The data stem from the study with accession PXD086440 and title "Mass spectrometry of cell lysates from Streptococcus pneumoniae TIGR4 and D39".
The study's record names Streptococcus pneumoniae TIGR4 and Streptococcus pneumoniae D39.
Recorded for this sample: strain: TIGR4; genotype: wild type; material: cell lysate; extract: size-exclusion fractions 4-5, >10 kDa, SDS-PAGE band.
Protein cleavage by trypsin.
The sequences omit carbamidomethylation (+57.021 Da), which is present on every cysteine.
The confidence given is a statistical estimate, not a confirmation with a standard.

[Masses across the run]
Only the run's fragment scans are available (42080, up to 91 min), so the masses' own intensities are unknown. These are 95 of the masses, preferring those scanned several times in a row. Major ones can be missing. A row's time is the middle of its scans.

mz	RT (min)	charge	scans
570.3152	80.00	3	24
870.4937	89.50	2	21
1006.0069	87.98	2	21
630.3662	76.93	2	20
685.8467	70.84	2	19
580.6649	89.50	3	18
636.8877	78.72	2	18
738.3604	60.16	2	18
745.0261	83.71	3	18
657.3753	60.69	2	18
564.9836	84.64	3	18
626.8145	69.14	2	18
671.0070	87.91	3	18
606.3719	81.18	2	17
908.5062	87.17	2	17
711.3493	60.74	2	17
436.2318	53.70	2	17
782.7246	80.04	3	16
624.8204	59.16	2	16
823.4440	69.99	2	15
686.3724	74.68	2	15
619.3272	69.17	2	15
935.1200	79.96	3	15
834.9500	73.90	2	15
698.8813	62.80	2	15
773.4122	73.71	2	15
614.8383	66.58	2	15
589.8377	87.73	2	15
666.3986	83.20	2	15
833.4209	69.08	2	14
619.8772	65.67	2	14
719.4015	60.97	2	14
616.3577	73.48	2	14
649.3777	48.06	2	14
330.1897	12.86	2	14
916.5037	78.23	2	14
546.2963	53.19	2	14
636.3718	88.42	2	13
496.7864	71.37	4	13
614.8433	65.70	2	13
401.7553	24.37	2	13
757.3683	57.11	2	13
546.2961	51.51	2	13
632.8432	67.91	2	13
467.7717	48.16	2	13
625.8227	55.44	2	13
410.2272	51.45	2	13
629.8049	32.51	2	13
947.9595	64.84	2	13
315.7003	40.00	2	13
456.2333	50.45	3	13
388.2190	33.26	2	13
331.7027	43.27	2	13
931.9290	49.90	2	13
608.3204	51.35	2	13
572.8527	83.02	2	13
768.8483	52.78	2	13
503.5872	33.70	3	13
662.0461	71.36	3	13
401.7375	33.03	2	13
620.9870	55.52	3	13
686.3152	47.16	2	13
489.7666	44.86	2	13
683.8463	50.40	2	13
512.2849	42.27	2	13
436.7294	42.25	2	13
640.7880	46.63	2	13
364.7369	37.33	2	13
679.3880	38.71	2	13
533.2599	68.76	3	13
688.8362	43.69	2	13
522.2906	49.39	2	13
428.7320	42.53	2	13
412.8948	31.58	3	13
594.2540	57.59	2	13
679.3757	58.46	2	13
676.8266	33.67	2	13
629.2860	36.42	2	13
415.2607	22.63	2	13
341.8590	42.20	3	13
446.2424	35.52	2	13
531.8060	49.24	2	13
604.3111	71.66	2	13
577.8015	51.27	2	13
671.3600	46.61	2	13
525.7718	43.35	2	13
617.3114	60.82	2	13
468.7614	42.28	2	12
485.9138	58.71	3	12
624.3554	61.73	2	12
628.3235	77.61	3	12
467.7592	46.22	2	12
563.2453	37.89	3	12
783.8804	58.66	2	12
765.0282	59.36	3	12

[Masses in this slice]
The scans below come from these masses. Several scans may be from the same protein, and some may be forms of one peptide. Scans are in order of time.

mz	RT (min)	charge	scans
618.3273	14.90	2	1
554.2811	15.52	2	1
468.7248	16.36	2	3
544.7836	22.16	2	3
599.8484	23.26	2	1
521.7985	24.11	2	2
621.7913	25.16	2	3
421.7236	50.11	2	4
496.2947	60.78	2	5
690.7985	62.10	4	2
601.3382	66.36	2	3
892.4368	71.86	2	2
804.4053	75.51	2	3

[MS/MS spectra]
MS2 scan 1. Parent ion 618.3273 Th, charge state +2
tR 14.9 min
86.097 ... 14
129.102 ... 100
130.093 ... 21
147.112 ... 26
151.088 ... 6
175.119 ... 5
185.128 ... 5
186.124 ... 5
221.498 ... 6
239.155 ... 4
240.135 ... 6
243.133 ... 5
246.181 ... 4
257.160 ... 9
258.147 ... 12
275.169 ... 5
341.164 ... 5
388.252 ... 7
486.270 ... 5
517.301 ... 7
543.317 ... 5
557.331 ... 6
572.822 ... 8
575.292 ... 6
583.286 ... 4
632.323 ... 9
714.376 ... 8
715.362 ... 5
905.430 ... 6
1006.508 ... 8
Interpreted peaks: 86.097 -> immonium L/I; 129.102 -> y1-H2O; 147.112 -> y1; 257.160 -> y2-H2O; 258.147 -> y2-NH3; 275.169 -> y2; 388.252 -> y3; 517.301 -> y4; 632.323 -> y5; 714.376 -> y6-NH3; 1006.508 -> y9
Candidate: KTTSSVDELQK (firm)
Source protein: Immunoglobulin A1 protease (iga, Q97QP7)

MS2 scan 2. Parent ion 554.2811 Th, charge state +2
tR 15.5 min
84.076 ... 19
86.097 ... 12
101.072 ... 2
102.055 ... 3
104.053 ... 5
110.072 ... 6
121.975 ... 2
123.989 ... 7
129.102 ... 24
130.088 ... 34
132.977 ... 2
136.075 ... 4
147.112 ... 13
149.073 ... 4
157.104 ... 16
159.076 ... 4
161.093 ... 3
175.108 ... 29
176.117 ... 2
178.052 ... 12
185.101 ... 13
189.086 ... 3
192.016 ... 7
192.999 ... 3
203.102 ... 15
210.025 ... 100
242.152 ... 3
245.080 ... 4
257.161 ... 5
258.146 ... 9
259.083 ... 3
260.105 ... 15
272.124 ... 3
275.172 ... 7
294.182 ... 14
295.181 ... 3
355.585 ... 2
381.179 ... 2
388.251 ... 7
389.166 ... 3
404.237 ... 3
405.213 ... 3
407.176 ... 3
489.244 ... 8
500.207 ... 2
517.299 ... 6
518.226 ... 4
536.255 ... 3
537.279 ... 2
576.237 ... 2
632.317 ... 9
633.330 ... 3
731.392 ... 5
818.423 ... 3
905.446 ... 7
Relative to scan 1, the neutral mass is about 128.09 Da lighter. The peaks in common include that scan's y1, y2, y3, y4 and y5.
Interpreted peaks: 86.097 -> immonium L/I; 101.072 -> immonium Q; 102.055 -> immonium E; 129.102 -> y1-H2O; 130.088 -> y1-NH3; 147.112 -> y1; 175.108 -> a2; 203.102 -> b2; 257.161 -> y2-H2O; 258.146 -> y2-NH3; 272.124 -> b3-H2O; 275.172 -> y2; 388.251 -> y3; 389.166 -> internal-SSVD; 517.299 -> y4; 632.317 -> y5; 731.392 -> y6; 818.423 -> y7; 905.446 -> y8
Candidate: TTSSVDELQK (firm)
Source protein: Immunoglobulin A1 protease (iga, Q97QP7)

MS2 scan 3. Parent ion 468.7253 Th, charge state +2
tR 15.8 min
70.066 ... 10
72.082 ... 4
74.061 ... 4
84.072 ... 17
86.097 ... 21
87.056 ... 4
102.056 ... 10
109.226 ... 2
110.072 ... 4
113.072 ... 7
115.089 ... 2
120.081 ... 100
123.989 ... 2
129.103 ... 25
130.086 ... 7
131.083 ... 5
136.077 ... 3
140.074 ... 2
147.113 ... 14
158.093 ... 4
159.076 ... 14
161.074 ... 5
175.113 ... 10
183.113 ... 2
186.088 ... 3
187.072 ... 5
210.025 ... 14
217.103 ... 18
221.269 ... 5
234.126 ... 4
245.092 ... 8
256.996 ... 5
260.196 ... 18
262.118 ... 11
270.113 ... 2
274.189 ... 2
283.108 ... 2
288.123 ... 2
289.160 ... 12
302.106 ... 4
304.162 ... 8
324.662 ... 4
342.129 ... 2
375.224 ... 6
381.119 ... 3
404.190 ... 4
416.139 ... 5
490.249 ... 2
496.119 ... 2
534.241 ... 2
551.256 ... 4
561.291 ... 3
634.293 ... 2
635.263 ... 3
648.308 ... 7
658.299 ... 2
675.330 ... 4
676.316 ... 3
Interpreted peaks: 86.097 -> immonium L/I; 87.056 -> immonium N; 120.081 -> immonium F; 129.103 -> y1-H2O; 130.086 -> y1-NH3; 147.113 -> y1; 158.093 -> internal-NA-CO; 159.076 -> internal-AD-CO; 186.088 -> internal-NA; 187.072 -> internal-AD; 234.126 -> a2; 245.092 -> b2-NH3; 260.196 -> y2; 262.118 -> b2; 375.224 -> y3; 416.139 -> internal-NADD; 490.249 -> y4; 561.291 -> y5; 658.299 -> y6-NH3; 675.330 -> y6
Candidate: FNNADDLK (firm)
Source protein: Immunoglobulin A1 protease (iga, Q97QP7)

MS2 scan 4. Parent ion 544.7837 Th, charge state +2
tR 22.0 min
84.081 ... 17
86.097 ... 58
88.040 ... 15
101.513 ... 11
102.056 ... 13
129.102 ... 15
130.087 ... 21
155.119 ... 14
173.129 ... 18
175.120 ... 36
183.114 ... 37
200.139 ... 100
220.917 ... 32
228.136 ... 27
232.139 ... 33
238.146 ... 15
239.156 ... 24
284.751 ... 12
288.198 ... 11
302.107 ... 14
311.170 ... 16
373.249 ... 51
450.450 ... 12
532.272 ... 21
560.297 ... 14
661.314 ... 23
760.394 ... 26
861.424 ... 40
Interpreted peaks: 86.097 -> immonium L/I; 102.056 -> immonium E; 175.120 -> y1; 200.139 -> a2; 228.136 -> b2; 311.170 -> b3-H2O; 532.272 -> y4; 661.314 -> y5; 760.394 -> y6; 861.424 -> y7
Candidate: NLTVEEVER (tentative); or NITVEEVER (tentative)
These differ only by I and L, which have the same mass.
Source protein: Immunoglobulin A1 protease (iga, Q97QP7)

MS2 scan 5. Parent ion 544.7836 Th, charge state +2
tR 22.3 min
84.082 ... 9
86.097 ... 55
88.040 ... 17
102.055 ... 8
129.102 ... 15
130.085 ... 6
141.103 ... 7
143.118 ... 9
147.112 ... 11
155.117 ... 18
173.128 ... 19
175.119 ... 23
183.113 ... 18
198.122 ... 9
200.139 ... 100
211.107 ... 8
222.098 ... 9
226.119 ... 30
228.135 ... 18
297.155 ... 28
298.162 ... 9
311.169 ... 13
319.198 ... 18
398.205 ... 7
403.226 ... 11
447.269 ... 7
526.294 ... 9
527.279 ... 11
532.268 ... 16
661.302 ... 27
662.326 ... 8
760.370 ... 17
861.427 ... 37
Interpreted peaks: 86.097 -> immonium L/I; 102.055 -> immonium E; 175.119 -> y1; 200.139 -> a2; 211.107 -> b2-NH3; 228.135 -> b2; 311.169 -> b3-H2O; 403.226 -> y3; 532.268 -> y4; 661.302 -> y5; 760.370 -> y6; 861.427 -> y7
Candidate: NLTVEEVER (tentative); or NITVEEVER (tentative)
These differ only by I and L, which have the same mass.
Source protein: Immunoglobulin A1 protease (iga, Q97QP7)

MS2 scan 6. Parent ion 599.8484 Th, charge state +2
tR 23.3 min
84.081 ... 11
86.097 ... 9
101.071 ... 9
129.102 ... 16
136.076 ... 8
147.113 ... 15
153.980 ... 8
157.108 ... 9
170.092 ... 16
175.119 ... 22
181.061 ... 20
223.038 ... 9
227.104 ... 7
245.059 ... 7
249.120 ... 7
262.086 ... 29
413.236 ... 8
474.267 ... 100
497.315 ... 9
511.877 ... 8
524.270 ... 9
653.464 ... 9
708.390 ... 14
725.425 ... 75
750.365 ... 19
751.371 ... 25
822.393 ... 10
Interpreted peaks: 86.097 -> immonium L/I; 101.071 -> immonium Q; 157.108 -> y1-H2O; 175.119 -> y1; 474.267 -> y4; 497.315 -> b4; 708.390 -> b6-NH3; 725.425 -> b6
Candidate: RLQVLDPTTR (good)
Source protein: Immunoglobulin A1 protease (iga, Q97QP7)

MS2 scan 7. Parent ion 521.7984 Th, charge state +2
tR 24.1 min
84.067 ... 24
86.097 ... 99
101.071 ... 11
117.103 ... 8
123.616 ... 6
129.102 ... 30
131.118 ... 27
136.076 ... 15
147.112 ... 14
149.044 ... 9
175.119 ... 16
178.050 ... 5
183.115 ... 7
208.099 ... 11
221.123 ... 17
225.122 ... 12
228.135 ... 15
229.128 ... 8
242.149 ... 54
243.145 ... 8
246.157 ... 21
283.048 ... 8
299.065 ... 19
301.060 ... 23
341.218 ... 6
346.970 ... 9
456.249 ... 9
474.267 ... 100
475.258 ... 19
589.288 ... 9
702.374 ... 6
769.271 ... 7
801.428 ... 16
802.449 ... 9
Compared with scan 6, the neutral mass is about 156.10 Da lighter. Recurring here: that scan's y1 and y4. Moved by the same mass: that scan's b4 to 341.218 (b3 here).
Interpreted peaks: 86.097 -> immonium L/I; 101.071 -> immonium Q; 175.119 -> y1; 225.122 -> b2-NH3; 228.135 -> internal-QV; 242.149 -> b2; 341.218 -> b3; 456.249 -> y4-H2O; 474.267 -> y4; 589.288 -> y5; 702.374 -> y6
Candidate: LQVLDPTTR (firm)
Source protein: Immunoglobulin A1 protease (iga, Q97QP7)

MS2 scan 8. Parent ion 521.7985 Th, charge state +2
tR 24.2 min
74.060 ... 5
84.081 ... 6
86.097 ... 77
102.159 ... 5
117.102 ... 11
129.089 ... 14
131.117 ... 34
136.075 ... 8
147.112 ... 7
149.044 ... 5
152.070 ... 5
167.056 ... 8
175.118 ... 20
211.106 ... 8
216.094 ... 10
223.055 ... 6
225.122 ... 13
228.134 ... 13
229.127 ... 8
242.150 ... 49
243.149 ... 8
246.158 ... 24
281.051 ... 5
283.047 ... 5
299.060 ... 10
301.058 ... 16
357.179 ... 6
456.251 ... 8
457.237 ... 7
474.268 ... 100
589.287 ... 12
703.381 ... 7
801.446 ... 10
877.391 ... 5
Same precursor as scan 7 and at about the same time. The peaks in common include scan 7's b2, y1, y4 and y5.
Interpreted peaks: 74.060 -> immonium T; 86.097 -> immonium L/I; 175.118 -> y1; 225.122 -> b2-NH3; 228.134 -> internal-QV; 229.127 -> y4-NH3 2+; 242.150 -> b2; 456.251 -> y4-H2O; 457.237 -> y4-NH3; 474.268 -> y4; 589.287 -> y5; 801.446 -> y7
Candidate: LQVLDPTTR (firm)
Source protein: Immunoglobulin A1 protease (iga, Q97QP7)

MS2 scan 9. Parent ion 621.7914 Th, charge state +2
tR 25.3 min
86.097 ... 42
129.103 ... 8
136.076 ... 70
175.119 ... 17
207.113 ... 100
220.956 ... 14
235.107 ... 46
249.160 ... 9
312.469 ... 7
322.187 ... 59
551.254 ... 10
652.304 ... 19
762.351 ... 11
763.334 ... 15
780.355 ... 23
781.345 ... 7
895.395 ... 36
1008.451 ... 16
Interpreted peaks: 86.097 -> immonium L/I; 136.076 -> immonium Y; 175.119 -> y1; 207.113 -> a2; 235.107 -> b2; 322.187 -> y2; 551.254 -> y4; 652.304 -> y5; 762.351 -> y6-H2O; 763.334 -> y6-NH3; 780.355 -> y6; 895.395 -> y7
Candidate: AYLDQTNDFR (firm)
Source protein: Immunoglobulin A1 protease (iga, Q97QP7)

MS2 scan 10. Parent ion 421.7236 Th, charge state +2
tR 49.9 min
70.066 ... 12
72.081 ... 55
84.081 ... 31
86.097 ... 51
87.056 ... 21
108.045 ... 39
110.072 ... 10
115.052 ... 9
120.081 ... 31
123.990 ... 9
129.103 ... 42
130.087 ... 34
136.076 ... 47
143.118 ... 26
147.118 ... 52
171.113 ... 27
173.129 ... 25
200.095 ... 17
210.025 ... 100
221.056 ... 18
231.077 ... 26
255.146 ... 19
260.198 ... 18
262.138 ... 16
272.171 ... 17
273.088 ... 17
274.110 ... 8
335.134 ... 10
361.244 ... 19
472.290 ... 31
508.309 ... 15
Interpreted peaks: 84.081 -> immonium K-NH3; 86.097 -> immonium L/I; 87.056 -> a1; 120.081 -> immonium F; 129.103 -> y1-H2O; 130.087 -> y1-NH3; 136.076 -> immonium Y; 260.198 -> y2; 335.134 -> b3; 361.244 -> y3; 508.309 -> y4
Candidate: NGYFTIK (good)
Source protein: Immunoglobulin A1 protease (iga, Q97QP7)

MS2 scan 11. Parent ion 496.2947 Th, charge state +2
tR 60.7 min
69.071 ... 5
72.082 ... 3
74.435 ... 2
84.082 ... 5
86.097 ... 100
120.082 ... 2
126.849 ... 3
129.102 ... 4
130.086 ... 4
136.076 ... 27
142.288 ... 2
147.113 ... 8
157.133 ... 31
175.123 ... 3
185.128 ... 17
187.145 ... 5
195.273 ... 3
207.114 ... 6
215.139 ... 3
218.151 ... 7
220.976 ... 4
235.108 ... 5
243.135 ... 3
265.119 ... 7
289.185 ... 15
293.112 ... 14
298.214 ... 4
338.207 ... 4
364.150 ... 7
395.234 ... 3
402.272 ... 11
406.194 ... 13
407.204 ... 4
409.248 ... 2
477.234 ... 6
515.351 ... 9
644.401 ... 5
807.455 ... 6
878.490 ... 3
Interpreted peaks: 84.082 -> immonium K-NH3; 86.097 -> immonium L/I; 129.102 -> y1-H2O; 130.086 -> y1-NH3; 136.076 -> immonium Y; 147.113 -> y1; 157.133 -> a2; 185.128 -> b2; 207.114 -> internal-AY-CO; 215.139 -> internal-EL-CO; 218.151 -> y2; 235.108 -> internal-AY; 243.135 -> internal-EL; 265.119 -> internal-YE-CO; 289.185 -> y3; 293.112 -> internal-YE; 298.214 -> internal-LLA; 364.150 -> internal-AYE; 395.234 -> y7-H2O 2+; 402.272 -> y4; 406.194 -> internal-YEL; 477.234 -> b4; 515.351 -> y5; 644.401 -> y6; 807.455 -> y7; 878.490 -> y8
Candidate: IAYELLAAK (firm)
Source protein: Immunoglobulin A1 protease (iga, Q97QP7)

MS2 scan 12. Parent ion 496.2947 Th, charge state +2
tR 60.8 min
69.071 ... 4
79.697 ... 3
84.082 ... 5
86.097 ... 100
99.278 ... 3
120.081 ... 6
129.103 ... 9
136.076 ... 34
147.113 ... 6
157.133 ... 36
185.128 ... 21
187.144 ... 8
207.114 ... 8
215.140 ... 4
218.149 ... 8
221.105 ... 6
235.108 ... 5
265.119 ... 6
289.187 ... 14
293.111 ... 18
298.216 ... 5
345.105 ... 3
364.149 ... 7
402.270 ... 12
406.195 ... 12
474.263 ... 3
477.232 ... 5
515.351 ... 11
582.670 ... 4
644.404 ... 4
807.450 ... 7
Same precursor as scan 11 and at about the same time. Recurring here: scan 11's b2, b4, y1, y2, y3, y4 and y5.
Interpreted peaks: 84.082 -> immonium K-NH3; 86.097 -> immonium L/I; 129.103 -> y1-H2O; 136.076 -> immonium Y; 147.113 -> y1; 157.133 -> a2; 185.128 -> b2; 207.114 -> internal-AY-CO; 218.149 -> y2; 235.108 -> internal-AY; 265.119 -> internal-YE-CO; 289.187 -> y3; 293.111 -> internal-YE; 364.149 -> internal-AYE; 402.270 -> y4; 406.195 -> internal-YEL; 477.232 -> b4; 515.351 -> y5
Candidate: IAYELLAAK (firm)
Source protein: Immunoglobulin A1 protease (iga, Q97QP7)

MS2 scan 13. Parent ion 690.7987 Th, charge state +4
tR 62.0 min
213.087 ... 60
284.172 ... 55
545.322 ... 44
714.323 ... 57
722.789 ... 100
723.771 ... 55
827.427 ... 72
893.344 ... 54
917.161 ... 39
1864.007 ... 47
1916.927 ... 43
Interpreted peaks: 213.087 -> internal-PD; 284.172 -> y2; 722.789 -> b11 2+; 827.427 -> y7; 893.344 -> b7
Candidate: DAEHNYYHWNNYNPDIDSEVHK (tentative)
Source protein: Immunoglobulin A1 protease (iga, Q97QP7), if the peptide is right

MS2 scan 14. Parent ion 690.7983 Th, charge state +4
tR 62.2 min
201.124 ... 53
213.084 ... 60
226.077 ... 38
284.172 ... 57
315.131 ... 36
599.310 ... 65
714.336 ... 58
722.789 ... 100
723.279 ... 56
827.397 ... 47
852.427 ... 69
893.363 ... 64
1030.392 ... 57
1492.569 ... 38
Interpreted peaks: 213.084 -> internal-PD; 284.172 -> y2; 599.310 -> y5; 714.336 -> y6; 1030.392 -> b8
Candidate: DAEHNYYHWNNYNPDIDSEVHK (tentative)
Source protein: Immunoglobulin A1 protease (iga, Q97QP7), if the peptide is right

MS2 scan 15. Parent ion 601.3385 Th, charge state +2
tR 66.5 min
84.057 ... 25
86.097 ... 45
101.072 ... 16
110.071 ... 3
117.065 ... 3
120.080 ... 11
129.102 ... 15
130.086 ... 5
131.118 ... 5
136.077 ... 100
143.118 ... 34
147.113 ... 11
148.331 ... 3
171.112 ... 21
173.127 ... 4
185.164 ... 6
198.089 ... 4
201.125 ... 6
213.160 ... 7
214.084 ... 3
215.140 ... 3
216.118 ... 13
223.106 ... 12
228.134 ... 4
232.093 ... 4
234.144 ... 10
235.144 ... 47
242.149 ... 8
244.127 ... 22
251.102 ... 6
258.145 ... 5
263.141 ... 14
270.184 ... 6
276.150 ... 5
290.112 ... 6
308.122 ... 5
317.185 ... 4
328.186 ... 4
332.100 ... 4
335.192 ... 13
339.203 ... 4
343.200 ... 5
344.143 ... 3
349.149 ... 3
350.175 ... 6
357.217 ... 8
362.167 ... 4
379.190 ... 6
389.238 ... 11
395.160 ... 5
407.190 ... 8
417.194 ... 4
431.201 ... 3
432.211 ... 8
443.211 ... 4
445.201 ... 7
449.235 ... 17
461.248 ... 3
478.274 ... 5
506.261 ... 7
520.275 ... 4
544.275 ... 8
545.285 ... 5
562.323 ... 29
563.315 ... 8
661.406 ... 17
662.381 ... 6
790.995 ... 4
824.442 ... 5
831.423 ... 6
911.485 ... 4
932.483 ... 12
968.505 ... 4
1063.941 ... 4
Interpreted peaks: 86.097 -> immonium L/I; 129.102 -> y1-H2O; 130.086 -> y1-NH3; 143.118 -> a2; 147.113 -> y1; 171.112 -> b2; 258.145 -> y2-H2O; 270.184 -> b3; 276.150 -> y2; 328.186 -> internal-DLV; 344.143 -> internal-DDL; 389.238 -> y3; 443.211 -> internal-DDLV; 932.483 -> y8
Candidate: GLVTDDLVLEK (firm)
Source protein: Immunoglobulin A1 protease (iga, Q97QP7)
Further peaks fit a co-eluting peptide: VYSGVLQSGSYVLNTSK, 3+, precursor 601.32. Ions: 234.144 -> y2; 335.192 -> y3; 407.190 -> b4; 449.235 -> y4; 506.261 -> b5; 911.485 -> y8; 968.505 -> y9

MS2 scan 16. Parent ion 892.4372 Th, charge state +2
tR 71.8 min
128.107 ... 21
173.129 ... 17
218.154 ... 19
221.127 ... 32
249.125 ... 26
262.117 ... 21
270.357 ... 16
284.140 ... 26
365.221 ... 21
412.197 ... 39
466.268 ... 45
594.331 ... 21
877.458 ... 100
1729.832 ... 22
Interpreted peaks: 173.129 -> a2; 218.154 -> y2; 249.125 -> internal-TF; 284.140 -> internal-PW; 365.221 -> y3; 466.268 -> y4; 594.331 -> y5; 877.458 -> y7
Candidate: VTFNDTTQPWQTFAK (good)
Source protein: Immunoglobulin A1 protease (iga, Q97QP7)

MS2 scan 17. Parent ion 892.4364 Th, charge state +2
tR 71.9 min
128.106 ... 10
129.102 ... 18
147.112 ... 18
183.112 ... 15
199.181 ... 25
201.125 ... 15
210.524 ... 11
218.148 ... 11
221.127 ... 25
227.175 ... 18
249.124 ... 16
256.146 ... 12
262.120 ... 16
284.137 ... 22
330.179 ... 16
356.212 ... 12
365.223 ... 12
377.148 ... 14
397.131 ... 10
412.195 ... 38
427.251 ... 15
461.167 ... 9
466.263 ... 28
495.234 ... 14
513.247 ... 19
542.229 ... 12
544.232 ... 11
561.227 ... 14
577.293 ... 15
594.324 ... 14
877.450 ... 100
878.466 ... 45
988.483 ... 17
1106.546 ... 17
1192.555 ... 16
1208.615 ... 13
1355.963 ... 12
Same precursor as scan 16 and at about the same time. Shared peaks include that scan's y2, y3, y4, y5 and y7.
Interpreted peaks: 129.102 -> y1-H2O; 147.112 -> y1; 183.112 -> b2-H2O; 201.125 -> b2; 218.148 -> y2; 330.179 -> b3-H2O; 365.223 -> y3; 412.195 -> internal-QPW; 466.263 -> y4; 513.247 -> internal-TQPW; 577.293 -> y5-NH3; 594.324 -> y5; 877.450 -> y7; 988.483 -> y8-NH3; 1106.546 -> y9
Candidate: VTFNDTTQPWQTFAK (firm)
Source protein: Immunoglobulin A1 protease (iga, Q97QP7)

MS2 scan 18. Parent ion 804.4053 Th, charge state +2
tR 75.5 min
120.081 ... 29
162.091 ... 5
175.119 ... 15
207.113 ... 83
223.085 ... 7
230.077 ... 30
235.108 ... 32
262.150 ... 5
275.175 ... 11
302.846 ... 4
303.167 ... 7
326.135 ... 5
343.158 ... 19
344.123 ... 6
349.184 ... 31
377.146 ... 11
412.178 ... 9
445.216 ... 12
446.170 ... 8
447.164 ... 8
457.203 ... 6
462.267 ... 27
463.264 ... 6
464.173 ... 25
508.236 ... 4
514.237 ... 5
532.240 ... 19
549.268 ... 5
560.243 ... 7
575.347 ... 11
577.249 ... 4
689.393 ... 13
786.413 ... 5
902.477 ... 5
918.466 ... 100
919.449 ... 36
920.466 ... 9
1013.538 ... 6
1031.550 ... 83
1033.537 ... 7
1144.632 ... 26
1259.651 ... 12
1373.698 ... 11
Interpreted peaks: 120.081 -> immonium F; 175.119 -> y1; 207.113 -> a2; 230.077 -> internal-ND; 235.108 -> b2; 262.150 -> y2; 344.123 -> internal-DNN; 349.184 -> y3; 377.146 -> internal-FND; 446.170 -> b4-H2O; 457.203 -> internal-IDNN; 462.267 -> y4; 464.173 -> b4; 575.347 -> y5; 689.393 -> y6; 786.413 -> y7-NH3; 918.466 -> y8; 1013.538 -> y9-H2O; 1031.550 -> y9; 1144.632 -> y10; 1373.698 -> y12
Candidate: SFNDLIDNNILSSR (tentative); or SFNDLIDNNIISSR (tentative)
These differ only by I and L, which have the same mass.
Source protein: Immunoglobulin A1 protease (iga, Q97QP7)

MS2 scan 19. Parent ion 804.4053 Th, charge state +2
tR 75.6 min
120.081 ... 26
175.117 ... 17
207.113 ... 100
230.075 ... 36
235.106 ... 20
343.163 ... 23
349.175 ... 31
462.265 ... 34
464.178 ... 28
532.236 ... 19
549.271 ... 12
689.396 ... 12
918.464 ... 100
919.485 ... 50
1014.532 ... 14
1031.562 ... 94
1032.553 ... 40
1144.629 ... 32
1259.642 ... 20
Interpreted peaks: 120.081 -> immonium F; 175.117 -> y1; 207.113 -> a2; 230.075 -> internal-ND; 235.106 -> b2; 343.163 -> internal-NDL; 462.265 -> y4; 464.178 -> b4; 689.396 -> y6; 918.464 -> y8; 1014.532 -> y9-NH3; 1031.562 -> y9; 1144.629 -> y10; 1259.642 -> b11
Candidate: SFNDLIDNNILSSR (tentative); or SFNDLIDNNIISSR (tentative)
These differ only by I and L, which have the same mass.
Source protein: Immunoglobulin A1 protease (iga, Q97QP7)

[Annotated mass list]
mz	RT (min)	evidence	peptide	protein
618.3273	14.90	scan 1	KTTSSVDELQK	iga
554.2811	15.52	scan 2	TTSSVDELQK	iga
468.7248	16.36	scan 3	FNNADDLK	iga
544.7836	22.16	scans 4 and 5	NLTVEEVER (I or L uncertain)	iga
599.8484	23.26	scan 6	RLQVLDPTTR	iga
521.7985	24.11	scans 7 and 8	LQVLDPTTR	iga
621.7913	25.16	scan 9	AYLDQTNDFR	iga
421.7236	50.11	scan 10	NGYFTIK	iga
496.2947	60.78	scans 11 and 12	IAYELLAAK	iga
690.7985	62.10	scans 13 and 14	DAEHNYYHWNNYNPDIDSEVHK (uncertain)	iga, if the peptide is right
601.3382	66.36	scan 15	GLVTDDLVLEK	iga
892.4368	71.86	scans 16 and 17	VTFNDTTQPWQTFAK	iga
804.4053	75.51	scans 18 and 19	SFNDLIDNNILSSR (I or L uncertain)	iga

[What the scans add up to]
- Scans 1, 2, 3, 4, 5, 6, 7, 8, 9, 10, 11, 12, 15, 16, 17, 18 and 19: 12 peptides of Immunoglobulin A1 protease (iga, Q97QP7). These scans cover residues 1705-1722, 1779-1787, 1790-1803, 1813-1819, 1843-1851, 1884-1894, 1924-1949 and 1987-1996 of its 2004 residues. Scans 13 and 14 may belong here too.